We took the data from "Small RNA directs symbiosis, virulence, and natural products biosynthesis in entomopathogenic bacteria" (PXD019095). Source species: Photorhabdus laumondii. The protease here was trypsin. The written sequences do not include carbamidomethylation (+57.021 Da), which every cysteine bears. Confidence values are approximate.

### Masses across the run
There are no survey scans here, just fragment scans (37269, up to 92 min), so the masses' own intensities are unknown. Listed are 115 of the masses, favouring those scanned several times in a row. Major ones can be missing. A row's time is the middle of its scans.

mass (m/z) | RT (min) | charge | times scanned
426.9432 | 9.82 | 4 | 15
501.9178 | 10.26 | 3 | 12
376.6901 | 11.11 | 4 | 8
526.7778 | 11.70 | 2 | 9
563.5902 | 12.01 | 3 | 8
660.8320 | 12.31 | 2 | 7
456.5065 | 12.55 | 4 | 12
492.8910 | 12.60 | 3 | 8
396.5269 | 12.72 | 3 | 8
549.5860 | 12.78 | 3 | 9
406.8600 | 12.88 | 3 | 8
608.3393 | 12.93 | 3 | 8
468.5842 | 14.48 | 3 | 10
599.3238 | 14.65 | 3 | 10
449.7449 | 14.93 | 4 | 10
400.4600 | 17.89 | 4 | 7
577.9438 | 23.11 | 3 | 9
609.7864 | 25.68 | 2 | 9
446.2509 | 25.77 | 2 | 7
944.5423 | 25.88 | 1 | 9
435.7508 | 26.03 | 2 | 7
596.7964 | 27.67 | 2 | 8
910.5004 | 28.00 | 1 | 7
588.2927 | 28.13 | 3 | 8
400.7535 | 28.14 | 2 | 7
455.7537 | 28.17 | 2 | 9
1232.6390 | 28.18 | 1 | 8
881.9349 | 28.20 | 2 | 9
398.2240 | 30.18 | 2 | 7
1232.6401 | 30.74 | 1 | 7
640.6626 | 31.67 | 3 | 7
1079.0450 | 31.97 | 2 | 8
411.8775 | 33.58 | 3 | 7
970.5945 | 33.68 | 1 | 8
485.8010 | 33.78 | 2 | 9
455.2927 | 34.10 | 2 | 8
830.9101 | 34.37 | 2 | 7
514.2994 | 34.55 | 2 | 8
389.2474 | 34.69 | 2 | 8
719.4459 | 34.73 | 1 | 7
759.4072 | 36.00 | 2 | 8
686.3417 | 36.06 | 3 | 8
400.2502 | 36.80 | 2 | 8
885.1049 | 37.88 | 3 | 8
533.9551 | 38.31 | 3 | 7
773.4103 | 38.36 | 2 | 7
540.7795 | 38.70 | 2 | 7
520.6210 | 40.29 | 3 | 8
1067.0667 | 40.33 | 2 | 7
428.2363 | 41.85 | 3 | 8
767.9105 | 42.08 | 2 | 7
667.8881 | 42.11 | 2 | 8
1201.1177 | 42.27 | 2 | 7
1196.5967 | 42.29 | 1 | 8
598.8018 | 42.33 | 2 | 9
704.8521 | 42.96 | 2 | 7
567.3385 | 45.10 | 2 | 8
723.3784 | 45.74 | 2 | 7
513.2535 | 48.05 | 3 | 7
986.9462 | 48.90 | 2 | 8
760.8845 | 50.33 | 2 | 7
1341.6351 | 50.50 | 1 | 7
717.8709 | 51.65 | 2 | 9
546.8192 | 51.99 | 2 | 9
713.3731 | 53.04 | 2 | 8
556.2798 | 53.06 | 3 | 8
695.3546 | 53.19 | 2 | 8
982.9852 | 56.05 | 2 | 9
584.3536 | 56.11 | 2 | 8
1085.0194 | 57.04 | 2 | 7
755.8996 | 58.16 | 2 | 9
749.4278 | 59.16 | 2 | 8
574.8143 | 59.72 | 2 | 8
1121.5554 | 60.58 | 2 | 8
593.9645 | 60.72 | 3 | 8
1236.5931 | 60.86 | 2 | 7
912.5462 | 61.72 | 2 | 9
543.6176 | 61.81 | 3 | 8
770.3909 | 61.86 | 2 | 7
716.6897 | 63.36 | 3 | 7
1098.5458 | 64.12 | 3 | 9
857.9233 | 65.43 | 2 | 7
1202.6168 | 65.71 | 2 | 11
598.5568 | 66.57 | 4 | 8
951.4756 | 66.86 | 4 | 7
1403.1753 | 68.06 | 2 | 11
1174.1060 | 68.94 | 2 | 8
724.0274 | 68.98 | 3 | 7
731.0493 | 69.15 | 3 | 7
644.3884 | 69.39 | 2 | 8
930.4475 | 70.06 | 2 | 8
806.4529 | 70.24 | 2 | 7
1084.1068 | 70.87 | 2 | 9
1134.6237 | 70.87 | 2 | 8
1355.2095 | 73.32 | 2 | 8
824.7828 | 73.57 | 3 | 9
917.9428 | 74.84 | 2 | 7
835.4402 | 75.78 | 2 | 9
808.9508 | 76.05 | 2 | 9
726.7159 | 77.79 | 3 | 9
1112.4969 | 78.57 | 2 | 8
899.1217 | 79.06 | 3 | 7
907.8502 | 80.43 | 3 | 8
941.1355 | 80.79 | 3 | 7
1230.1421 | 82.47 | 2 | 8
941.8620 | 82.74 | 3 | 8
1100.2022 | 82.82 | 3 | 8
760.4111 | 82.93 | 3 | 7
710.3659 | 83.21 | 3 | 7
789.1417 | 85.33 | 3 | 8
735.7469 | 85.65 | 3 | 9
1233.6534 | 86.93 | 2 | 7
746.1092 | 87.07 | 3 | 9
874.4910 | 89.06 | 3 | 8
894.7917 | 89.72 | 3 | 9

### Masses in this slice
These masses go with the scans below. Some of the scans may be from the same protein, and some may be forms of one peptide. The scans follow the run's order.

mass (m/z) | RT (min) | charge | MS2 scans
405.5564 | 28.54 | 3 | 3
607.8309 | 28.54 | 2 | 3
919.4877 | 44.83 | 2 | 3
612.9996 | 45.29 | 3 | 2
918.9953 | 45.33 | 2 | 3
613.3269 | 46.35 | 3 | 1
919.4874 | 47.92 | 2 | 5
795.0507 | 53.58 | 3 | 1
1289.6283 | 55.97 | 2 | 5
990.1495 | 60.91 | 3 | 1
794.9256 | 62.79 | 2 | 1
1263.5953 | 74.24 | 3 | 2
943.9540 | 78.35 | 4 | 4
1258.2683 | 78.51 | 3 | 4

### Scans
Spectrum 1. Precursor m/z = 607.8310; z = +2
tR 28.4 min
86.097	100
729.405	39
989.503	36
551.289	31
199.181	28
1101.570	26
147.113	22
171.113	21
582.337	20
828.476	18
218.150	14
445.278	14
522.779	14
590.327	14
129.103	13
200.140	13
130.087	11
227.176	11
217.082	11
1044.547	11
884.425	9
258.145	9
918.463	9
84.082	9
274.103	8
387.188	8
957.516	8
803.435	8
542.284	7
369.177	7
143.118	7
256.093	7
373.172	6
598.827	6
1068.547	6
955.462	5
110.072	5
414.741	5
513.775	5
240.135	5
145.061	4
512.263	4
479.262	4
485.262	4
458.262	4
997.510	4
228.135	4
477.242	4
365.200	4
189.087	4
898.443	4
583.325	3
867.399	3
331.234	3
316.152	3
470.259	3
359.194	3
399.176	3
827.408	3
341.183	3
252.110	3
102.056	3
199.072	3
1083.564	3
Fragment assignments:
147.113,y1 +K
218.150,y2 +A
331.234,y3 +L
445.278,y4 +N
582.337,y5 +H
729.405,y6 +F
828.476,y7 +V
414.741,y7++
957.516,y8 +E
479.262,y8++
1044.547,y9 +S
522.779,y9++
1101.570,y10 +G
551.289,y10++
171.113,b2 +IG
258.145,b3 +S
387.188,b4 +E
884.425,b8
997.510,b9 +L
1068.547,b10 +A
129.103,y1-H2O
130.087,y1-NH3
200.140,y2-H2O
470.259,y8-H2O++
513.775,y9-H2O++
1083.564,y10-H2O
542.284,y10-H2O++
240.135,b3-H2O
369.177,b4-H2O
867.399,b8-NH3
143.118,a2
359.194,a4
598.827,p-H2O++
145.061,int. GS
189.087,int. SE-CO
199.072,int. SE-H2O
217.082,int. SE
228.135,int. NL
252.110,int. HN
256.093,int. GSE-H2O
274.103,int. GSE
316.152,int. SEV
365.200,int. HNL
373.172,int. GSEV
399.176,int. FHN
512.263,int. FHNL
84.082,Imm-K-NH3
86.097,Imm-L/I
102.056,Imm-E
110.072,Imm-H
Proposed sequence: IGSEVFHNLAK
Confidence: very high
Protein: Enolase (eno, Q7N835)

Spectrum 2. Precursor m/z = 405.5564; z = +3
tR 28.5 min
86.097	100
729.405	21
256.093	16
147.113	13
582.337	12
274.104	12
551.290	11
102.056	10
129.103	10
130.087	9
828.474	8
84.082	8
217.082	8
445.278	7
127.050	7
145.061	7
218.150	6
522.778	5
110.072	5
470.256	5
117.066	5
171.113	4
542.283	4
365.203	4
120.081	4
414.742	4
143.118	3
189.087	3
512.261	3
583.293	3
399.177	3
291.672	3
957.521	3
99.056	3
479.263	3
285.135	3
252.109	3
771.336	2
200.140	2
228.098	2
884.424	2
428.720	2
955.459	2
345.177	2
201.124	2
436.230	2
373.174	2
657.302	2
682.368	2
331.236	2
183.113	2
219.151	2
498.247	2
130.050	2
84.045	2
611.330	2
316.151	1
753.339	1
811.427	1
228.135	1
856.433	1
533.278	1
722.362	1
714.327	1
The same neutral mass as scan 1, in a different charge state and at about the same time. The peaks in common include that scan's y5, y6, y7, y7++, y8, y8++, y9++ and y10++.
Fragment assignments:
147.113,y1 +K
218.150,y2 +A
331.236,y3 +L
445.278,y4 +N
582.337,y5 +H
291.672,y5++
729.405,y6 +F
365.203,y6++
828.474,y7 +V
414.742,y7++
957.521,y8 +E
479.263,y8++
522.778,y9++ +S
551.290,y10++ +G
171.113,b2 +IG
884.424,b8
129.103,y1-H2O
130.087,y1-NH3
200.140,y2-H2O
201.124,y2-NH3
470.256,y8-H2O++
542.283,y10-H2O++
143.118,a2
856.433,a8
117.066,int. GS-CO
127.050,int. GS-H2O
145.061,int. GS
189.087,int. SE-CO
217.082,int. SE
228.135,int. NL
252.109,int. HN
256.093,int. GSE-H2O
274.104,int. GSE
285.135,int. FH
316.151,int. SEV
373.174,int. GSEV
399.177,int. FHN
436.230,int. HNLA
498.247,int. VFHN
512.261,int. FHNL
84.045,Imm-E-H2O
84.082,Imm-K-NH3
86.097,Imm-L/I
102.056,Imm-E
110.072,Imm-H
120.081,Imm-F
219.151,y2 isotope
Proposed sequence: IGSEVFHNLAK
Confidence: very high
Protein: Enolase (eno, Q7N835)

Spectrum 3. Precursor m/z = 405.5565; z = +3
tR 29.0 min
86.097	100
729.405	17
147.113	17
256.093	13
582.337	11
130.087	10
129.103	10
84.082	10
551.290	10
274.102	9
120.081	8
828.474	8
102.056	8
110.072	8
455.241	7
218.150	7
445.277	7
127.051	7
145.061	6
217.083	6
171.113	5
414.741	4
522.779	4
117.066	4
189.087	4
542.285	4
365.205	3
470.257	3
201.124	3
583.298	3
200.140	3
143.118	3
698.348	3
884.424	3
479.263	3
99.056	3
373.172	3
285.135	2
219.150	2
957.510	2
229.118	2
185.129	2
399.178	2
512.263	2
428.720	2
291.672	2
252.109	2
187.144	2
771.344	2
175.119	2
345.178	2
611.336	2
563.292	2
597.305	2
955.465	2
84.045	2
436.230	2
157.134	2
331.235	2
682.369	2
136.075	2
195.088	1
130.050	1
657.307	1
Same neutral mass as scan 1, at another charge. The peaks in common include scan 1's y5, y6, y7, y7++, y8, y8++, y9++ and y10++.
Fragment assignments:
147.113,y1 +K
218.150,y2 +A
331.235,y3 +L
445.277,y4 +N
582.337,y5 +H
291.672,y5++
729.405,y6 +F
365.205,y6++
828.474,y7 +V
414.741,y7++
957.510,y8 +E
479.263,y8++
522.779,y9++ +S
551.290,y10++ +G
171.113,b2 +IG
884.424,b8
129.103,y1-H2O
130.087,y1-NH3
200.140,y2-H2O
201.124,y2-NH3
470.257,y8-H2O++
542.285,y10-H2O++
143.118,a2
117.066,int. GS-CO
127.051,int. GS-H2O
145.061,int. GS
157.134,int. LA-CO
185.129,int. LA
189.087,int. SE-CO
217.083,int. SE
229.118,int. EV
252.109,int. HN
256.093,int. GSE-H2O
274.102,int. GSE
285.135,int. FH
373.172,int. GSEV
399.178,int. FHN
436.230,int. HNLA
512.263,int. FHNL
84.045,Imm-E-H2O
84.082,Imm-K-NH3
86.097,Imm-L/I
102.056,Imm-E
110.072,Imm-H
120.081,Imm-F
219.150,y2 isotope
Proposed sequence: IGSEVFHNLAK
Confidence: very high
Protein: Enolase (eno, Q7N835)

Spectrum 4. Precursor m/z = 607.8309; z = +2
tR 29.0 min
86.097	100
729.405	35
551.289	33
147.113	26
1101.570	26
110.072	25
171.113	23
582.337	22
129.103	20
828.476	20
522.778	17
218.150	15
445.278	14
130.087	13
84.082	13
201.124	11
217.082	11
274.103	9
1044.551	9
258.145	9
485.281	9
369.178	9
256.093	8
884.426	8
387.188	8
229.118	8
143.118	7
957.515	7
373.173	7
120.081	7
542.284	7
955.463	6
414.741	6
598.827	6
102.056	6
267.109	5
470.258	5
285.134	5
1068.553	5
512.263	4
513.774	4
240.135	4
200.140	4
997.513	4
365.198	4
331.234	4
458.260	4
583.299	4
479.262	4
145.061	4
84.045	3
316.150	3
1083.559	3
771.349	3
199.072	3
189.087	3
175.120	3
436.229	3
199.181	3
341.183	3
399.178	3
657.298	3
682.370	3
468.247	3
The same neutral mass as scan 2, in a different charge state and at about the same time. Shared peaks include scan 2's y5, y6, y7, y7++, y8, y8++, y9++ and y10++.
Fragment assignments:
147.113,y1 +K
218.150,y2 +A
331.234,y3 +L
445.278,y4 +N
582.337,y5 +H
729.405,y6 +F
828.476,y7 +V
414.741,y7++
957.515,y8 +E
479.262,y8++
1044.551,y9 +S
522.778,y9++
1101.570,y10 +G
551.289,y10++
171.113,b2 +IG
258.145,b3 +S
387.188,b4 +E
884.426,b8
997.513,b9 +L
1068.553,b10 +A
129.103,y1-H2O
130.087,y1-NH3
200.140,y2-H2O
201.124,y2-NH3
470.258,y8-H2O++
513.774,y9-H2O++
1083.559,y10-H2O
542.284,y10-H2O++
240.135,b3-H2O
369.178,b4-H2O
468.247,b5-H2O
143.118,a2
598.827,p-H2O++
145.061,int. GS
189.087,int. SE-CO
199.072,int. SE-H2O
217.082,int. SE
229.118,int. EV
256.093,int. GSE-H2O
274.103,int. GSE
285.134,int. FH
316.150,int. SEV
365.198,int. HNL
373.173,int. GSEV
399.178,int. FHN
436.229,int. HNLA
512.263,int. FHNL
84.045,Imm-E-H2O
84.082,Imm-K-NH3
86.097,Imm-L/I
102.056,Imm-E
110.072,Imm-H
120.081,Imm-F
Proposed sequence: IGSEVFHNLAK
Confidence: very high
Protein: Enolase (eno, Q7N835)

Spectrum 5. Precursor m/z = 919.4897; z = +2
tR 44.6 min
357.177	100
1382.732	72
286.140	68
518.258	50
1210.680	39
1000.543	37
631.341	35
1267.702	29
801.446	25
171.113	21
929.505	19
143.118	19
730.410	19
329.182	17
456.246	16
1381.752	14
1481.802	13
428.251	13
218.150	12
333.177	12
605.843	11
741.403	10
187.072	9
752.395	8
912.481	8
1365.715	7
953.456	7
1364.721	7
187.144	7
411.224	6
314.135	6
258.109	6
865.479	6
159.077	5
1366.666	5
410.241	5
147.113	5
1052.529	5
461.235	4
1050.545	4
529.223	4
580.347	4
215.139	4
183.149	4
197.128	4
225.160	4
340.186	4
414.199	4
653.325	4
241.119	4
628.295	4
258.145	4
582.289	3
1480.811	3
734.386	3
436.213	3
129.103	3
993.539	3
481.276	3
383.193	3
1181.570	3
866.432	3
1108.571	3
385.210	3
Fragment assignments:
147.113,y1 +K
218.150,y2 +A
333.177,y3 +D
461.235,y4 +Q
518.258,y5 +G
631.341,y6 +I
730.410,y7 +V
801.446,y8 +A
929.505,y9 +Q
1000.543,y10 +A
1210.680,y12 +PI
605.843,y12++
1267.702,y13 +G
1382.732,y14 +N(+0.98)
1481.802,y15 +V
741.403,y15++
171.113,b2 +AV
286.140,b3 +D
357.177,b4 +A
456.246,b5 +V
628.295,b7 +N(+0.98)G
1108.571,b12
129.103,y1-H2O
912.481,y9-NH3
1364.721,y14-H2O
143.118,a2
258.145,a3
329.182,a4
428.251,a5
159.077,int. DA-CO
187.072,int. DA
383.193,int. N(+0.98)GPI
385.210,int. VDAV
410.241,int. PIAQ
414.199,int. IGQD
481.276,int. PIAQA
580.347,int. PIAQAV
1365.715,y14-H2O isotope
Proposed sequence: AVDAVN(+0.98)GPIAQAVIGQDAK
Confidence: very high
Protein: Enolase (eno, Q7N835)

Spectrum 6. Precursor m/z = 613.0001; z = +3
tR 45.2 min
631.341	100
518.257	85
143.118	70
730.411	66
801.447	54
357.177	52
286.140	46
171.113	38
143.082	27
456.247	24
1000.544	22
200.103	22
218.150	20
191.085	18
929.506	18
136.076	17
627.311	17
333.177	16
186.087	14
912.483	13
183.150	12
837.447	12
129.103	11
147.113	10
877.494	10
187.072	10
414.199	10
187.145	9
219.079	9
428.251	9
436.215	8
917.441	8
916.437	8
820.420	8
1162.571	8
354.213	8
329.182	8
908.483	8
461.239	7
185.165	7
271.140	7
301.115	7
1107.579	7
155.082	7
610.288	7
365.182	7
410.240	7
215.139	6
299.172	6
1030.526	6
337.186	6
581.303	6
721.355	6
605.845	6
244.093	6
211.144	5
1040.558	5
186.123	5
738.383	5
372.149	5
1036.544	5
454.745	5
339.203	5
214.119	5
Against scan 5, this peptide measures about 0.99 Da lighter. Recurring here: that scan's y4, y5, y6, y7, y8, y9, y10 and y12++. Moved by the same mass: scan 5's b7 to 627.311, b12 to 1107.579.
Fragment assignments:
147.113,y1 +K
218.150,y2 +A
333.177,y3 +D
461.239,y4 +Q
518.257,y5 +G
631.341,y6 +I
730.411,y7 +V
801.447,y8 +A
929.506,y9 +Q
1000.544,y10 +A
605.845,y12++ +PI
171.113,b2 +AV
286.140,b3 +D
357.177,b4 +A
456.247,b5 +V
627.311,b7 +NG
837.447,b9 +PI
908.483,b10 +A
1036.544,b11 +Q
1107.579,b12 +A
129.103,y1-H2O
912.483,y9-NH3
610.288,b7-NH3
820.420,b9-NH3
143.118,a2
329.182,a4
428.251,a5
155.082,int. GP
183.150,int. PI-CO
186.087,int. GQ
186.123,int. VN-CO
187.072,int. DA
200.103,int. AQ
211.144,int. PI
214.119,int. VN
244.093,int. QD
271.140,int. VNG
299.172,int. QAV
301.115,int. GQD
339.203,int. GPIA
372.149,int. GQDA
410.240,int. PIAQ
414.199,int. IGQD
Proposed sequence: AVDAVNGPIAQAVIGQDAK
Confidence: very high
Protein: Enolase (eno, Q7N835)

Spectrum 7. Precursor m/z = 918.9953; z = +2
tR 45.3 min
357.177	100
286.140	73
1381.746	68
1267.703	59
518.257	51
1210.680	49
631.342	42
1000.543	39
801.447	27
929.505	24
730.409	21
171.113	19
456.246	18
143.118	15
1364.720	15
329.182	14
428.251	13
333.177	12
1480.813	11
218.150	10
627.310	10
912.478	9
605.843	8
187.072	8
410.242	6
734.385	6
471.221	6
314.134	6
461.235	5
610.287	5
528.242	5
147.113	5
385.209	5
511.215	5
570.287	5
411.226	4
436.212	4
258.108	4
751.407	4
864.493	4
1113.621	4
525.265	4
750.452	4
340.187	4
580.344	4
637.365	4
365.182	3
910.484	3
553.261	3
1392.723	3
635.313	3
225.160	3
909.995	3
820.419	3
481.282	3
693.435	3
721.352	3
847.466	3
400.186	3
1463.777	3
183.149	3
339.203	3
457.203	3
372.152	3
Same neutral mass as scan 6, at another charge and at about the same time. Shared peaks include that scan's y4, y5, y6, y7, y8, y9, y10 and y12++.
Fragment assignments:
147.113,y1 +K
218.150,y2 +A
333.177,y3 +D
461.235,y4 +Q
518.257,y5 +G
631.342,y6 +I
730.409,y7 +V
801.447,y8 +A
929.505,y9 +Q
1000.543,y10 +A
1113.621,y11 +I
1210.680,y12 +P
605.843,y12++
1267.703,y13 +G
1381.746,y14 +N
1480.813,y15 +V
171.113,b2 +AV
286.140,b3 +D
357.177,b4 +A
456.246,b5 +V
570.287,b6 +N
627.310,b7 +G
912.478,y9-NH3
1364.720,y14-NH3
1463.777,y15-NH3
553.261,b6-NH3
610.287,b7-NH3
820.419,b9-NH3
143.118,a2
329.182,a4
428.251,a5
909.995,p-H2O++
910.484,p-NH3++
187.072,int. DA
339.203,int. GPIA
372.152,int. GQDA
385.209,int. VDAV
400.186,int. DAVN
410.242,int. PIAQ
481.282,int. PIAQA
580.344,int. PIAQAV
Proposed sequence: AVDAVNGPIAQAVIGQDAK
Confidence: very high
Protein: Enolase (eno, Q7N835)

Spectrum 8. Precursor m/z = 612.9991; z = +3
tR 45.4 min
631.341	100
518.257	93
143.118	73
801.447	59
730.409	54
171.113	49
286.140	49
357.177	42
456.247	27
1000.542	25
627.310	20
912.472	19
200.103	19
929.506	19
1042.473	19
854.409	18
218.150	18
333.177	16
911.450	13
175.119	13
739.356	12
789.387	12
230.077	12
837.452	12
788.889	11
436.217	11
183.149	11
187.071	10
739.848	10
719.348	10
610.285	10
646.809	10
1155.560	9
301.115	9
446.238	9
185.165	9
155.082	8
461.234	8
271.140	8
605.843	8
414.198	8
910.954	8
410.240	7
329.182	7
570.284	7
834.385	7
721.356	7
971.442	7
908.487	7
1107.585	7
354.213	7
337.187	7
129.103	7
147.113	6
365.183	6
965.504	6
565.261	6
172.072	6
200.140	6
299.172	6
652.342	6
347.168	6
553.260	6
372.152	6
Same neutral mass as scan 7, at another charge and at about the same time. Recurring here: scan 7's y4, y5, y6, y7, y8, y9, y10 and y12++.
Fragment assignments:
147.113,y1 +K
218.150,y2 +A
333.177,y3 +D
461.234,y4 +Q
518.257,y5 +G
631.341,y6 +I
730.409,y7 +V
801.447,y8 +A
929.506,y9 +Q
1000.542,y10 +A
605.843,y12++ +PI
171.113,b2 +AV
286.140,b3 +D
357.177,b4 +A
456.247,b5 +V
570.284,b6 +N
627.310,b7 +G
837.452,b9 +PI
908.487,b10 +A
1107.585,b12 +QA
129.103,y1-H2O
200.140,y2-H2O
912.472,y9-NH3
553.260,b6-NH3
610.285,b7-NH3
143.118,a2
329.182,a4
155.082,int. GP
172.072,int. NG
187.071,int. DA
200.103,int. AQ
271.140,int. VNG
299.172,int. QAV
301.115,int. GQD
372.152,int. GQDA
410.240,int. PIAQ
414.198,int. IGQD
Proposed sequence: AVDAVNGPIAQAVIGQDAK
Confidence: very high
Protein: Enolase (eno, Q7N835)

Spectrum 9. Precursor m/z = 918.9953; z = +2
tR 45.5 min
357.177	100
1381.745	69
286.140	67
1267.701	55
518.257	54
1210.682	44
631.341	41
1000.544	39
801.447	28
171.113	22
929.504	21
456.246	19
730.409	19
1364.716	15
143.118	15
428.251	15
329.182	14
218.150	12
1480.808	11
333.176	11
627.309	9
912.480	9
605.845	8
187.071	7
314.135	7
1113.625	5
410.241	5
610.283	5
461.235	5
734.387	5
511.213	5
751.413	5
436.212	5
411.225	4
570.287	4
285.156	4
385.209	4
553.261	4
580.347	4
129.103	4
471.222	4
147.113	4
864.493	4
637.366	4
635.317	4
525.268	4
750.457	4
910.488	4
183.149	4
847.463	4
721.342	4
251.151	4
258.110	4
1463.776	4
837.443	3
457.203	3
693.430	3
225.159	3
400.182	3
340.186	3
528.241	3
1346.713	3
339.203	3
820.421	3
The same precursor as scan 7 and at about the same time. Shared peaks include scan 7's y9, y10, y11, y12, y12++, y13, y14 and y15.
Fragment assignments:
147.113,y1 +K
218.150,y2 +A
333.176,y3 +D
461.235,y4 +Q
518.257,y5 +G
631.341,y6 +I
730.409,y7 +V
801.447,y8 +A
929.504,y9 +Q
1000.544,y10 +A
1113.625,y11 +I
1210.682,y12 +P
605.845,y12++
1267.701,y13 +G
1381.745,y14 +N
1480.808,y15 +V
171.113,b2 +AV
286.140,b3 +D
357.177,b4 +A
456.246,b5 +V
570.287,b6 +N
627.309,b7 +G
837.443,b9 +PI
129.103,y1-H2O
912.480,y9-NH3
1364.716,y14-NH3
1463.776,y15-NH3
553.261,b6-NH3
610.283,b7-NH3
820.421,b9-NH3
143.118,a2
329.182,a4
428.251,a5
910.488,p-NH3++
187.071,int. DA
285.156,int. AVN
339.203,int. GPIA
385.209,int. VDAV
400.182,int. DAVN
410.241,int. PIAQ
580.347,int. PIAQAV
Proposed sequence: AVDAVNGPIAQAVIGQDAK
Confidence: very high
Protein: Enolase (eno, Q7N835)

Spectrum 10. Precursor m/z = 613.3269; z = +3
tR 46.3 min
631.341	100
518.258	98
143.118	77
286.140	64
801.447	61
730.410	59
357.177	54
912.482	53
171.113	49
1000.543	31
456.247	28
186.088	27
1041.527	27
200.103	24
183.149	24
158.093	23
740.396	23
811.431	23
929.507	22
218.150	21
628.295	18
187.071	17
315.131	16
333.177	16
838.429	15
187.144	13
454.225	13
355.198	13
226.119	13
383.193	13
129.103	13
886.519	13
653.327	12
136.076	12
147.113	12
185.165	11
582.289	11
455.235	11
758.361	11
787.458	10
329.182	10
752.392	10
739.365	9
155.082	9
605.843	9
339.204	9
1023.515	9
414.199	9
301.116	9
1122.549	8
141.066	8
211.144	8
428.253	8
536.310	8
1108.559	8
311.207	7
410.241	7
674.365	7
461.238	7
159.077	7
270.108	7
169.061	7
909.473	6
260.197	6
Same neutral mass as scan 5, at another charge, but 2 min later. The peaks in common include that scan's y4, y5, y6, y7, y8, y9, y10 and y12++.
Fragment assignments:
147.113,y1 +K
218.150,y2 +A
333.177,y3 +D
461.238,y4 +Q
518.258,y5 +G
631.341,y6 +I
730.410,y7 +V
801.447,y8 +A
929.507,y9 +Q
1000.543,y10 +A
605.843,y12++ +PI
171.113,b2 +AV
286.140,b3 +D
357.177,b4 +A
456.247,b5 +V
628.295,b7 +N(+0.98)G
838.429,b9 +PI
909.473,b10 +A
1108.559,b12 +QA
129.103,y1-H2O
912.482,y9-NH3
143.118,a2
329.182,a4
428.253,a5
155.082,int. GP
158.093,int. GQ-CO
159.077,int. DA-CO
183.149,int. PI-CO
186.088,int. GQ
187.071,int. DA
200.103,int. AQ
211.144,int. PI
270.108,int. N(+0.98)GP
301.116,int. GQD
315.131,int. QDA
339.204,int. GPIA
383.193,int. N(+0.98)GPI
410.241,int. PIAQ
414.199,int. IGQD
Proposed sequence: AVDAVN(+0.98)GPIAQAVIGQDAK
Confidence: high
Protein: Enolase (eno, Q7N835)

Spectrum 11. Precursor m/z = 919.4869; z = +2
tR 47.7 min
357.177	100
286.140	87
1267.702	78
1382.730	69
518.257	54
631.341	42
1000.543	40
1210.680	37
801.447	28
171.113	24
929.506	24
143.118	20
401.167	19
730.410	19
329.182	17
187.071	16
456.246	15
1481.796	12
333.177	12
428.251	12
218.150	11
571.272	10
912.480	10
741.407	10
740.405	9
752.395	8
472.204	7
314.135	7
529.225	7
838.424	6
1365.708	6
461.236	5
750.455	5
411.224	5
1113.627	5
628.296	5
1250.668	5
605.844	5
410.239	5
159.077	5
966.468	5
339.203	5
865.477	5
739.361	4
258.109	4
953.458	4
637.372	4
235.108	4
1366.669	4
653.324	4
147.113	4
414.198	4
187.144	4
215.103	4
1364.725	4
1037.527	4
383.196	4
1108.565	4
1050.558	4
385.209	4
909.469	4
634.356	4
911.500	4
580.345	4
The same neutral mass as scan 10, in a different charge state. Shared peaks include scan 10's y4, y5, y6, y7, y8, y9, y10 and y12++.
Fragment assignments:
147.113,y1 +K
218.150,y2 +A
333.177,y3 +D
461.236,y4 +Q
518.257,y5 +G
631.341,y6 +I
730.410,y7 +V
801.447,y8 +A
929.506,y9 +Q
1000.543,y10 +A
1113.627,y11 +I
1210.680,y12 +P
605.844,y12++
1267.702,y13 +G
634.356,y13++
1382.730,y14 +N(+0.98)
1481.796,y15 +V
741.407,y15++
171.113,b2 +AV
286.140,b3 +D
357.177,b4 +A
456.246,b5 +V
571.272,b6 +N(+0.98)
628.296,b7 +G
838.424,b9 +PI
909.469,b10 +A
1037.527,b11 +Q
1108.565,b12 +A
911.500,y9-H2O
912.480,y9-NH3
1250.668,y13-NH3
1364.725,y14-H2O
1365.708,y14-NH3
143.118,a2
329.182,a4
428.251,a5
159.077,int. DA-CO
187.071,int. DA
215.103,int. VD
339.203,int. GPIA
383.196,int. N(+0.98)GPI
385.209,int. VDAV
401.167,int. DAVN(+0.98)
410.239,int. PIAQ
414.198,int. IGQD
580.345,int. PIAQAV
Proposed sequence: AVDAVN(+0.98)GPIAQAVIGQDAK
Confidence: very high
Protein: Enolase (eno, Q7N835)

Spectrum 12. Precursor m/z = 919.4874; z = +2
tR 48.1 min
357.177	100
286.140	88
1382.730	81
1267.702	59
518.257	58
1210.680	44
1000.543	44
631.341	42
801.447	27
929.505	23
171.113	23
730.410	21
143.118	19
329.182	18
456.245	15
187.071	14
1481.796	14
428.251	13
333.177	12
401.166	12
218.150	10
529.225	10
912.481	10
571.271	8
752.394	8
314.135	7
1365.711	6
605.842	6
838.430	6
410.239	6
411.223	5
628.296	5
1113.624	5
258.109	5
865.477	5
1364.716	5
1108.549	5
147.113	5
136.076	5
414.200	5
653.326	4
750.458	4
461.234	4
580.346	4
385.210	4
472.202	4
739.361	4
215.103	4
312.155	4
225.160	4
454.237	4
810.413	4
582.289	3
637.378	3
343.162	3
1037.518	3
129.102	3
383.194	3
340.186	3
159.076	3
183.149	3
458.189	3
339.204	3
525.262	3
The same precursor as scan 11 and at about the same time. The peaks in common include that scan's y9, y10, y11, y12, y12++, y13, y14 and y15.
Fragment assignments:
147.113,y1 +K
218.150,y2 +A
333.177,y3 +D
461.234,y4 +Q
518.257,y5 +G
631.341,y6 +I
730.410,y7 +V
801.447,y8 +A
929.505,y9 +Q
1000.543,y10 +A
1113.624,y11 +I
1210.680,y12 +P
605.842,y12++
1267.702,y13 +G
1382.730,y14 +N(+0.98)
1481.796,y15 +V
171.113,b2 +AV
286.140,b3 +D
357.177,b4 +A
456.245,b5 +V
571.271,b6 +N(+0.98)
628.296,b7 +G
838.430,b9 +PI
1037.518,b11 +AQ
129.102,y1-H2O
912.481,y9-NH3
1364.716,y14-H2O
1365.711,y14-NH3
143.118,a2
329.182,a4
428.251,a5
159.076,int. DA-CO
187.071,int. DA
215.103,int. VD
339.204,int. GPIA
343.162,int. AVN(+0.98)G
383.194,int. N(+0.98)GPI
385.210,int. VDAV
401.166,int. DAVN(+0.98)
410.239,int. PIAQ
414.200,int. IGQD
580.346,int. PIAQAV
Proposed sequence: AVDAVN(+0.98)GPIAQAVIGQDAK
Confidence: very high
Protein: Enolase (eno, Q7N835)

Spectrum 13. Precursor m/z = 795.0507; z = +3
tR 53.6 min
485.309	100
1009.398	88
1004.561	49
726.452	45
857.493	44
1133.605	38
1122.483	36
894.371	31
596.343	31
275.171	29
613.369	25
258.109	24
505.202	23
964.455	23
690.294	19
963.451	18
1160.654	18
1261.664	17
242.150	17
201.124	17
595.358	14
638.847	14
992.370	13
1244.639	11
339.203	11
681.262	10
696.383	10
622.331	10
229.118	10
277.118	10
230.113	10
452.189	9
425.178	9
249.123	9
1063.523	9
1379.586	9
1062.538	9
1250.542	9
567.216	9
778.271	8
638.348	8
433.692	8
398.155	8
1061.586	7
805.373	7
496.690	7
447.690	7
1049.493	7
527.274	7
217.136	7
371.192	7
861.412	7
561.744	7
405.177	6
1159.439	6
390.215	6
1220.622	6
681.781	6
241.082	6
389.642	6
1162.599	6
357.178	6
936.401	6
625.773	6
Fragment assignments:
275.171,y3 +GAK
485.309,y5 +PI
613.369,y6 +Q
726.452,y7 +I
857.493,y8 +M
1004.561,y9 +F
1133.605,y10 +E
1261.664,y11 +Q
452.189,b5
567.216,b6 +D
681.262,b7 +N
398.155,b8++ +N
894.371,b9 +V
447.690,b9++
1009.398,b10 +D
505.202,b10++
1122.483,b11 +I
561.744,b11++
1250.542,b12 +Q
625.773,b12++
1379.586,b13 +E
690.294,b13++
201.124,y2-NH3
596.343,y6-NH3
1244.639,y11-NH3
622.331,y11-H2O++
778.271,b8-NH3
389.642,b8-NH3++
992.370,b10-NH3
496.690,b10-NH3++
681.781,b13-NH3++
229.118,int. DI
230.113,int. QE-CO
242.150,int. IQ
249.123,int. EF-CO
258.109,int. QE
277.118,int. EF
339.203,int. IQP
357.178,int. DIQ
371.192,int. IQE
405.177,int. QEF
Proposed sequence: GGEHADNNVDIQEFMIQPIGAK
Confidence: very high
Protein: Enolase (eno, Q7N835)

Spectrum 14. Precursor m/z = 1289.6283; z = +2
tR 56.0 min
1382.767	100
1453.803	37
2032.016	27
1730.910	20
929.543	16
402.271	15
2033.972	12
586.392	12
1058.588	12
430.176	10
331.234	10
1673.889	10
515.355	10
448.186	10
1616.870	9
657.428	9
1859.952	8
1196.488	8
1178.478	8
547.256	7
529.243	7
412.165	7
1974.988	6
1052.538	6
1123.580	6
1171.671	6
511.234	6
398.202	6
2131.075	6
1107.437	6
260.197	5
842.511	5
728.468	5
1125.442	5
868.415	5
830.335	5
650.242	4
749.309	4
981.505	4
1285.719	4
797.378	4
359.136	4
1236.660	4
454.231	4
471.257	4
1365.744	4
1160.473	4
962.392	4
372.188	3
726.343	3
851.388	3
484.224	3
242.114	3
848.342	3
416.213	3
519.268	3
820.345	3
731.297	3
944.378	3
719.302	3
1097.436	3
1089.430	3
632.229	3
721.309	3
Fragment assignments:
260.197,y2 +IK
331.234,y3 +A
402.271,y4 +A
515.355,y5 +L
586.392,y6 +A
657.428,y7 +A
728.468,y8 +A
842.511,y9 +N
929.543,y10 +S
1058.588,y11 +E
1171.671,y12 +L
1285.719,y13 +N
1382.767,y14 +P
1453.803,y15 +A
1616.870,y16 +Y
1673.889,y17 +G
1730.910,y18 +G
1859.952,y19 +E
1974.988,y20 +D
2032.016,y21 +G
2131.075,y22 +V
448.186,b5
547.256,b6 +V
719.302,b8 +GD
848.342,b9 +E
962.392,b11 +GG
1125.442,b12 +Y
1196.488,b13 +A
1365.744,y14-NH3
359.136,b4-H2O
430.176,b5-H2O
529.243,b6-H2O
830.335,b9-H2O
944.378,b11-H2O
1107.437,b12-H2O
1178.478,b13-H2O
519.268,a6
820.345,a9
454.231,int. PNLE
Proposed sequence: GMSTAVGDEGGYAPNLESNAAALAAIK
Confidence: very high
Protein: Enolase (eno, Q7N835)

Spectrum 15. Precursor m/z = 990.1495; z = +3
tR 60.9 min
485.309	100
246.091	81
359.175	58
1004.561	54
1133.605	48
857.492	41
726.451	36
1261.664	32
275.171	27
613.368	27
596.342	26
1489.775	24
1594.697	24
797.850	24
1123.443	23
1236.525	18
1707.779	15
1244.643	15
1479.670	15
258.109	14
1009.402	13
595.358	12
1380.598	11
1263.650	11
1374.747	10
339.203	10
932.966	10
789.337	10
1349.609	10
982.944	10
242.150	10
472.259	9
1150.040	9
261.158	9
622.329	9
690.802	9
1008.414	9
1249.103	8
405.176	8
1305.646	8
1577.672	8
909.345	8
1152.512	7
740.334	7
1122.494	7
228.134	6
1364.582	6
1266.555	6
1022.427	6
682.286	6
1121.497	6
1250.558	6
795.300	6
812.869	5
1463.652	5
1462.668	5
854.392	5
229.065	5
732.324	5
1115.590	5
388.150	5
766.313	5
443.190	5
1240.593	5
Relative to scan 13, this peptide measures about 585.30 Da heavier. The peaks in common include scan 13's y3, y5, y6, y7, y8, y9, y10 and y11. Moved by the same mass, divided by the ion's charge: that scan's b6 to 1152.512 (b11 here), b7 to 1266.555 (b12 here), b8++ to 690.802 (b13++ here), b9 to 1479.670 (b14 here), b9++ to 740.334 (b14++ here).
Fragment assignments:
275.171,y3 +GAK
485.309,y5 +PI
613.368,y6 +Q
726.451,y7 +I
857.492,y8 +M
1004.561,y9 +F
1133.605,y10 +E
1261.664,y11 +Q
1374.747,y12 +I
1489.775,y13 +D
1249.103,y23++
1305.646,y24++ +I
246.091,b2 +MN
359.175,b3 +I
472.259,b4 +I
1152.512,b11
1266.555,b12 +N
1380.598,b13 +N
690.802,b13++
1479.670,b14 +V
740.334,b14++
1594.697,b15 +D
797.850,b15++
1707.779,b16 +I
854.392,b16++
982.944,b18++ +QE
596.342,y6-NH3
1115.590,y10-H2O
1244.643,y11-NH3
622.329,y11-H2O++
229.065,b2-NH3
682.286,b13-NH3++
1577.672,b15-NH3
789.337,b15-NH3++
228.134,int. NI
242.150,int. IQ
258.109,int. QE
339.203,int. IQP
405.176,int. QEF
443.190,int. DNNV
Proposed sequence: MNIINGGEHADNNVDIQEFMIQPIGAK
Confidence: very high
Protein: Enolase (eno, Q7N835)

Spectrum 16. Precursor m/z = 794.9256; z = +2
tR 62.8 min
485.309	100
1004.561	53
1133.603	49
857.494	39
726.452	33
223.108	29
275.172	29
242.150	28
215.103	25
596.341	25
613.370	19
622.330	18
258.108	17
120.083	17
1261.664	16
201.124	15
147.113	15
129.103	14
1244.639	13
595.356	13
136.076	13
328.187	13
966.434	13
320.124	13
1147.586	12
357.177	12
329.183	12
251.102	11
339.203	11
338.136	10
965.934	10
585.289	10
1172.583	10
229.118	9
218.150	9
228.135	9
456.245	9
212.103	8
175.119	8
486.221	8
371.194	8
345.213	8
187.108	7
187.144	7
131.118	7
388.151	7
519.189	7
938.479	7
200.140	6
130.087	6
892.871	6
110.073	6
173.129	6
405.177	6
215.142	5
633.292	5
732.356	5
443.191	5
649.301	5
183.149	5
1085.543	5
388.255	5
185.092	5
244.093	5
Compared with scan 13, this peptide measures about 794.29 Da lighter. Recurring here: that scan's y3, y5, y6, y7, y8, y9, y10 and y11. Shifted by that mass: that scan's b10 to 215.103 (b2 here), b11 to 328.187 (b3 here), b12 to 456.245 (b4 here), b13 to 585.289 (b5 here).
Fragment assignments:
147.113,y1 +K
218.150,y2 +A
275.172,y3 +G
388.255,y4 +I
485.309,y5 +P
613.370,y6 +Q
726.452,y7 +I
857.494,y8 +M
1004.561,y9 +F
1133.603,y10 +E
1261.664,y11 +Q
215.103,b2 +VD
328.187,b3 +I
456.245,b4 +Q
585.289,b5 +E
732.356,b6 +F
129.103,y1-H2O
130.087,y1-NH3
200.140,y2-H2O
201.124,y2-NH3
596.341,y6-NH3
1244.639,y11-NH3
622.330,y11-H2O++
187.108,a2
229.118,int. DI
242.150,int. IQ
258.108,int. QE
339.203,int. IQP
357.177,int. DIQ
371.194,int. IQE
405.177,int. QEF
486.221,int. DIQE
120.083,Imm-F
Proposed sequence: VDIQEFMIQPIGAK
Confidence: very high
Protein: Enolase (eno, Q7N835)

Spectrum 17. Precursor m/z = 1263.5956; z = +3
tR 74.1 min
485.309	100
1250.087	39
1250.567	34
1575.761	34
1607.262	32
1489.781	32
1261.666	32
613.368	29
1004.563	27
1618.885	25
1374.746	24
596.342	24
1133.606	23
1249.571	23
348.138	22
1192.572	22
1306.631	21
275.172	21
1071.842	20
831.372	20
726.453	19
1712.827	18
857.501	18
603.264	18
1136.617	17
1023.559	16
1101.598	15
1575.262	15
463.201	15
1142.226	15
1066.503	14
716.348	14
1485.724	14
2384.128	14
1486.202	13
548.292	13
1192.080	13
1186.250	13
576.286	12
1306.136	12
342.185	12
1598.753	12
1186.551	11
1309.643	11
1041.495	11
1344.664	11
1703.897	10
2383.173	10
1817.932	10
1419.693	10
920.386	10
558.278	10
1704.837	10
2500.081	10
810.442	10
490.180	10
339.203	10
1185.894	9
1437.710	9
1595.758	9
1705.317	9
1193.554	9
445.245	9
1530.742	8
Fragment assignments:
275.172,y3 +GAK
485.309,y5 +PI
613.368,y6 +Q
726.453,y7 +I
857.501,y8 +M
1004.563,y9 +F
1133.606,y10 +E
1261.666,y11 +Q
1374.746,y12 +I
1489.781,y13 +D
1817.932,y16 +NN(+0.98)V
2384.128,y22
1192.572,y22++
1306.136,y24++ +IN
1419.693,y26++ +NI
1607.262,y29++ +PM(+15.99)M
463.201,b4
576.286,b5 +L
596.342,y6-NH3
1575.262,y29-CH4SO++
1598.753,y29-NH3++
348.138,b3-H2O
558.278,b5-H2O
548.292,a5
339.203,int. IQP
342.185,int. MPL
490.180,int. PM(+15.99)MN
603.264,int. PM(+15.99)MNI
716.348,int. PM(+15.99)MNII
1306.631,y24++ isotope
1575.761,y29-CH4SO++ isotope
Proposed sequence: FSMPLPM(+15.99)MNIINGGEHADNN(+0.98)VDIQEFMIQPIGAK
Confidence: low
Competing matches: FSMPLPM(+15.99)MNIIN(+0.98)GGEHADNNVDIQEFMIQPIGAK, very low; FSMPLPM(+15.99)MNIINGGEHADN(+0.98)NVDIQEFMIQPIGAK, very low
Protein: Enolase (eno, Q7N835)

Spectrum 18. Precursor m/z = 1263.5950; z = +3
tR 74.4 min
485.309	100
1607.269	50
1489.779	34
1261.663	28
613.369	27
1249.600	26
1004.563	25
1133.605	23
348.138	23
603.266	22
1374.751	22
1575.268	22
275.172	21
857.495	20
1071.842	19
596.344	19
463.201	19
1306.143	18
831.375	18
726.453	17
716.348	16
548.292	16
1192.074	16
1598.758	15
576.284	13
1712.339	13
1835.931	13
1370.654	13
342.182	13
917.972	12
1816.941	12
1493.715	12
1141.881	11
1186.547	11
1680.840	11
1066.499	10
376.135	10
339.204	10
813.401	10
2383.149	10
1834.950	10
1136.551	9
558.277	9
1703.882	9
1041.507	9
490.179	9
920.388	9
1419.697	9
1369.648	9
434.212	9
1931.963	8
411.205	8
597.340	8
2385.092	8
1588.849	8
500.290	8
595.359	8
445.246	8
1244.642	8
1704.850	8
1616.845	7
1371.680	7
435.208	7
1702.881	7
Relative to scan 15, this peptide measures about 820.34 Da heavier. Shared peaks include scan 15's y6, y7, y8, y9, y10, y11, y12 and y13.
Fragment assignments:
275.172,y3 +GAK
485.309,y5 +PI
613.369,y6 +Q
726.453,y7 +I
857.495,y8 +M
1004.563,y9 +F
1133.605,y10 +E
1261.663,y11 +Q
1374.751,y12 +I
1489.779,y13 +D
1588.849,y14 +V
1702.881,y15 +N
1816.941,y16 +N
1931.963,y17 +D
2383.149,y22
1192.074,y22++
1249.600,y23++ +N(+0.98)
1306.143,y24++ +I
1419.697,y26++ +NI
1607.269,y29++ +PMM(+15.99)
1712.339,y31++ +PL
1141.881,y31+++
463.201,b4
576.284,b5 +L
596.344,y6-NH3
1244.642,y11-NH3
1575.268,y29-CH4SO++
1598.758,y29-NH3++
348.138,b3-H2O
558.277,b5-H2O
435.208,a4
548.292,a5
339.204,int. IQP
342.182,int. MPL
376.135,int. PMM(+15.99)
490.179,int. PMM(+15.99)N
603.266,int. PMM(+15.99)NI
716.348,int. PMM(+15.99)NII
597.340,y6-NH3 isotope
1703.882,y15 isotope
Proposed sequence: FSMPLPMM(+15.99)NIIN(+0.98)GGEHADNNVDIQEFMIQPIGAK
Confidence: low
Competing matches: FSMPLPM(+15.99)MNIIN(+0.98)GGEHADNNVDIQEFMIQPIGAK, low
Protein: Enolase (eno, Q7N835)

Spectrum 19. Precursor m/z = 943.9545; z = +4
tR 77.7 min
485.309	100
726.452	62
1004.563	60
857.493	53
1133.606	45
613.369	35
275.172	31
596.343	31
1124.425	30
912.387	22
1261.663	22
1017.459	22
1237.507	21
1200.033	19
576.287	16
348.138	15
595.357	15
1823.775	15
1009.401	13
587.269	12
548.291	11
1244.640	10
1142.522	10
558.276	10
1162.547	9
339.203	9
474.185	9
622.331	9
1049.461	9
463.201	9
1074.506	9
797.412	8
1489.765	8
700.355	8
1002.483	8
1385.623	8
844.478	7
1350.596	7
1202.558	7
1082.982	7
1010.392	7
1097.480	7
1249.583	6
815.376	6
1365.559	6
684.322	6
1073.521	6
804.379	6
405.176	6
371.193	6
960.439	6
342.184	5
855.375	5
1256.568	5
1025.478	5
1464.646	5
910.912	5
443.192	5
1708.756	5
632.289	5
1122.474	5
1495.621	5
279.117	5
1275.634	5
Fragment assignments:
275.172,y3 +GAK
485.309,y5 +PI
613.369,y6 +Q
726.452,y7 +I
857.493,y8 +M
1004.563,y9 +F
1133.606,y10 +E
1261.663,y11 +Q
1489.765,y13 +DI
1249.583,y23++
463.201,b4
576.287,b5 +L
804.379,b7 +PM
1049.461,b9 +MN
1162.547,b10 +I
1275.634,b11 +I
1142.522,b21++
1200.033,b22++ +D
1256.568,b23++ +I
596.343,y6-NH3
1244.640,y11-NH3
622.331,y11-H2O++
348.138,b3-H2O
558.276,b5-H2O
548.291,a5
279.117,int. FM
339.203,int. IQP
342.184,int. MPL
371.193,int. IQE
405.176,int. QEF
443.192,int. DNNV
474.185,int. PMMN
587.269,int. PMMNI
684.322,int. PLPMMN
700.355,int. PMMNII
Proposed sequence: FSMPLPMMNIIN(+0.98)GGEHADNNVDIQEFMIQPIGAK
Confidence: low
Competing matches: FSMPLPMMNIINGGEHADN(+0.98)NVDIQEFMIQPIGAK, very low; FSMPLPMMNIINGGEHADNN(+0.98)VDIQEFMIQPIGAK, very low
Protein: Enolase (eno, Q7N835)

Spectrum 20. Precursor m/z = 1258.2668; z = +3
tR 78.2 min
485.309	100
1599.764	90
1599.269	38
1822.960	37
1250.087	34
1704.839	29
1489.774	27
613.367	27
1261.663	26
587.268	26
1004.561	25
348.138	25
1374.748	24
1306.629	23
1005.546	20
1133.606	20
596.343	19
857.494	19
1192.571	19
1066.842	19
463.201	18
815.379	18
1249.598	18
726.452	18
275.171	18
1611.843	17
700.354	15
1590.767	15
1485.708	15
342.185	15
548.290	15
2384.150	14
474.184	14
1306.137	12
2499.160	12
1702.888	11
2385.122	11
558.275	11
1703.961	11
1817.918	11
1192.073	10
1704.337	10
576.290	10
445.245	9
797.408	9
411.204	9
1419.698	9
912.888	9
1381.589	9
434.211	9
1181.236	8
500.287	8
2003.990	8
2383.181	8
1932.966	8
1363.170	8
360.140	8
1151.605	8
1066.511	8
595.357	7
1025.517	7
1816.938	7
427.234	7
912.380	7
Compared with scan 15, the neutral mass is about 804.35 Da heavier. Shared peaks include scan 15's y6, y7, y8, y9, y10, y11, y12 and y13.
Fragment assignments:
275.171,y3 +GAK
485.309,y5 +PI
613.367,y6 +Q
726.452,y7 +I
857.494,y8 +M
1004.561,y9 +F
1133.606,y10 +E
1261.663,y11 +Q
1374.748,y12 +I
1489.774,y13 +D
1702.888,y15 +NV
1817.918,y16 +N(+0.98)
1932.966,y17 +D
2003.990,y18 +A
2384.150,y22
1192.571,y22++
1249.598,y23++ +N
1306.137,y24++ +I
1419.698,y26++ +NI
1599.269,y29++ +PMM
1704.337,y31++ +PL
463.201,b4
576.290,b5 +L
596.343,y6-NH3
1590.767,y29-NH3++
348.138,b3-H2O
558.275,b5-H2O
1485.708,b14-H2O
548.290,a5
342.185,int. MPL
360.140,int. PMM
474.184,int. PMMN
587.268,int. PMMNI
700.354,int. PMMNII
1250.087,y23++ isotope
1306.629,y24++ isotope
1599.764,y29++ isotope
1704.839,y31++ isotope
2385.122,y22 isotope
Proposed sequence: FSMPLPMMNIINGGEHADN(+0.98)NVDIQEFMIQPIGAK
Confidence: low
Competing matches: FSMPLPMMNIIN(+0.98)GGEHADNNVDIQEFMIQPIGAK, very low; FSMPLPMMNIINGGEHADNN(+0.98)VDIQEFMIQPIGAK, very low
Protein: Enolase (eno, Q7N835)

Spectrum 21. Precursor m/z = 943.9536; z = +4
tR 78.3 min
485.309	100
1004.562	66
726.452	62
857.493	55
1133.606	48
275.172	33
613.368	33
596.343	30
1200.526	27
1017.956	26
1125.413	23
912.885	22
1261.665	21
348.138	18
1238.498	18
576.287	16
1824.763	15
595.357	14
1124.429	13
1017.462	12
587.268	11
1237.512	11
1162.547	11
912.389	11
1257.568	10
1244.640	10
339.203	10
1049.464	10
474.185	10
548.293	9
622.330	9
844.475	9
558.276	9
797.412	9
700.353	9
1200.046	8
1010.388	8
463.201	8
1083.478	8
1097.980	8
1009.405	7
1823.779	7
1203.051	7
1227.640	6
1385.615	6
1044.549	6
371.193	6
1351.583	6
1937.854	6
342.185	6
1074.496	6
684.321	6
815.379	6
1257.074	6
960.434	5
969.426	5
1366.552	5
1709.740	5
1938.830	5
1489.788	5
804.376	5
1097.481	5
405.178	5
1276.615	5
Against scan 15, this peptide measures about 804.36 Da heavier. The peaks in common include scan 15's y5, y6, y7, y8, y9, y10, y11 and y13.
Fragment assignments:
275.172,y3 +GAK
485.309,y5 +PI
613.368,y6 +Q
726.452,y7 +I
857.493,y8 +M
1004.562,y9 +F
1133.606,y10 +E
1261.665,y11 +Q
1489.788,y13 +DI
463.201,b4
576.287,b5 +L
804.376,b7 +PM
1049.464,b9 +MN
1162.547,b10 +I
596.343,y6-NH3
1244.640,y11-NH3
622.330,y11-H2O++
348.138,b3-H2O
558.276,b5-H2O
548.293,a5
339.203,int. IQP
342.185,int. MPL
371.193,int. IQE
405.178,int. QEF
474.185,int. PMMN
587.268,int. PMMNI
684.321,int. PLPMMN
700.353,int. PMMNII
Proposed sequence: FSMPLPMMNIIN(+0.98)GGEHADNNVDIQEFMIQPIGAK
Confidence: moderate
Competing matches: FSMPLPMMNIINGGEHADN(+0.98)NVDIQEFMIQPIGAK, very low; FSMPLPMMNIINGGEHADNN(+0.98)VDIQEFMIQPIGAK, very low
Protein: Enolase (eno, Q7N835)

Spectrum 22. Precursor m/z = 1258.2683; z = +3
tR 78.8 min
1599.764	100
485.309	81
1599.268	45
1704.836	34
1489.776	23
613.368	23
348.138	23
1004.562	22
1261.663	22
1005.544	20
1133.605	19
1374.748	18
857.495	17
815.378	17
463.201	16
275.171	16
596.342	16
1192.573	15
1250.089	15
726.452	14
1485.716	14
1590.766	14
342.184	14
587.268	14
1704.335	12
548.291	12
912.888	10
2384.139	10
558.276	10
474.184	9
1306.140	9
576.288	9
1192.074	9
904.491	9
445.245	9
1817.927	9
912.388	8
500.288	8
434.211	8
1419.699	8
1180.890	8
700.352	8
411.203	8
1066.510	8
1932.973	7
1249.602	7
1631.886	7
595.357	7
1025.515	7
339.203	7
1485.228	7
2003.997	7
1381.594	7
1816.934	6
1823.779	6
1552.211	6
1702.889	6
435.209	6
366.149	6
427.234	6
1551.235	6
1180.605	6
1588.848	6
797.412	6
Compared with scan 15, this peptide measures about 804.36 Da heavier. Shared peaks include that scan's y6, y7, y8, y9, y10, y11, y12 and y13.
Fragment assignments:
275.171,y3 +GAK
485.309,y5 +PI
613.368,y6 +Q
726.452,y7 +I
857.495,y8 +M
1004.562,y9 +F
1133.605,y10 +E
1261.663,y11 +Q
1374.748,y12 +I
1489.776,y13 +D
1588.848,y14 +V
1702.889,y15 +N
1817.927,y16 +N(+0.98)
1932.973,y17 +D
2003.997,y18 +A
2384.139,y22
1192.573,y22++
1249.602,y23++ +N
1306.140,y24++ +I
1419.699,y26++ +NI
1485.228,y27++ +M
1599.268,y29++ +PM
1704.335,y31++ +PL
366.149,b3 +FSM
463.201,b4 +P
576.288,b5 +L
596.342,y6-NH3
1590.766,y29-NH3++
348.138,b3-H2O
558.276,b5-H2O
1485.716,b14-H2O
435.209,a4
548.291,a5
339.203,int. IQP
342.184,int. MPL
474.184,int. PMMN
587.268,int. PMMNI
700.352,int. PMMNII
1250.089,y23++ isotope
1599.764,y29++ isotope
1704.836,y31++ isotope
Proposed sequence: FSMPLPMMNIINGGEHADN(+0.98)NVDIQEFMIQPIGAK
Confidence: low
Competing matches: FSMPLPMMNIINGGEHADNN(+0.98)VDIQEFMIQPIGAK, very low; FSMPLPMMNIIN(+0.98)GGEHADNNVDIQEFMIQPIGAK, very low
Protein: Enolase (eno, Q7N835)

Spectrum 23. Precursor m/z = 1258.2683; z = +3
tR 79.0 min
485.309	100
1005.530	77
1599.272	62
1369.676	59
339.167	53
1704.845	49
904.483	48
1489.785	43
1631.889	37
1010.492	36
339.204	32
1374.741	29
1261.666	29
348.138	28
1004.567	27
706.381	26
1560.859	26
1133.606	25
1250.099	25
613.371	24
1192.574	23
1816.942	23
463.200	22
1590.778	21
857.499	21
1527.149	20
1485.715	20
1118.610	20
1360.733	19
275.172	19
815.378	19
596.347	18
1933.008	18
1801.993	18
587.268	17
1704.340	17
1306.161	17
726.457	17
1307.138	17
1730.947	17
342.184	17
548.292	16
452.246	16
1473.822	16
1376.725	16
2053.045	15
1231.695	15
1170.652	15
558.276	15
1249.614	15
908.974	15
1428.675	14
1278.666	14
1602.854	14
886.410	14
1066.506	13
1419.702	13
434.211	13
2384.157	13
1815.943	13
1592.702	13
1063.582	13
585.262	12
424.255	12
Fragment assignments:
275.172,y3 +GAK
485.309,y5 +PI
613.371,y6 +Q
726.457,y7 +I
857.499,y8 +M
1004.567,y9 +F
1133.606,y10 +E
1261.666,y11 +Q
1374.741,y12 +I
1489.785,y13 +D
2384.157,y22
1192.574,y22++
1249.614,y23++ +N
1306.161,y24++ +I
1419.702,y26++ +NI
1599.272,y29++ +PMM
1704.340,y31++ +PL
463.200,b4
596.347,y6-NH3
1590.778,y29-NH3++
348.138,b3-H2O
558.276,b5-H2O
1428.675,b13-H2O
1485.715,b14-H2O
339.204,int. IQP
342.184,int. MPL
587.268,int. PMMNI
1250.099,y23++ isotope
1704.845,y31++ isotope
Proposed sequence: FSMPLPMMNIINGGEHADN(+0.98)NVDIQEFMIQPIGAK
Confidence: low
Competing matches: FSMPLPMMNIINGGEHADNN(+0.98)VDIQEFMIQPIGAK, very low; FSMPLPMMNIIN(+0.98)GGEHADNNVDIQEFMIQPIGAK, very low
Protein: Enolase (eno, Q7N835)

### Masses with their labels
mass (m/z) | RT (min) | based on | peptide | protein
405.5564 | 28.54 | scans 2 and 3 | IGSEVFHNLAK | eno
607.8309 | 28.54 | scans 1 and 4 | IGSEVFHNLAK | eno
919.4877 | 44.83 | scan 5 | AVDAVN(+0.98)GPIAQAVIGQDAK | eno
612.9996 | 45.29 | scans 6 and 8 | AVDAVNGPIAQAVIGQDAK | eno
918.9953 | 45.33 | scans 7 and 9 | AVDAVNGPIAQAVIGQDAK | eno
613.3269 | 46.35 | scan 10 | AVDAVN(+0.98)GPIAQAVIGQDAK | eno
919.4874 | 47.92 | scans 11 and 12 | AVDAVN(+0.98)GPIAQAVIGQDAK | eno
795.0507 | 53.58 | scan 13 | GGEHADNNVDIQEFMIQPIGAK | eno
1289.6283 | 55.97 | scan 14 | GMSTAVGDEGGYAPNLESNAAALAAIK | eno
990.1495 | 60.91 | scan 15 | MNIINGGEHADNNVDIQEFMIQPIGAK | eno
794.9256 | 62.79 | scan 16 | VDIQEFMIQPIGAK | eno
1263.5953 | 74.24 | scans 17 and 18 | FSMPLPMM(+15.99)NIIN(+0.98)GGEHADNNVDIQEFMIQPIGAK (site uncertain) | eno
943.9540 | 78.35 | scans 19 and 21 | FSMPLPMMNIIN(+0.98)GGEHADNNVDIQEFMIQPIGAK (uncertain) | eno
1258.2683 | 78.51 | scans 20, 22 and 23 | FSMPLPMMNIINGGEHADN(+0.98)NVDIQEFMIQPIGAK (site uncertain) | eno

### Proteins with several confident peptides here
- Scans 1, 2, 3, 4, 5, 6, 7, 8, 9, 10, 11, 12, 13, 14, 15, 16, 17, 18, 19, 20, 21, 22 and 23: 7 peptides of Enolase (eno, Q7N835). These scans cover residues 67-85, 144-177, 185-195 and 201-227 of its 433 residues.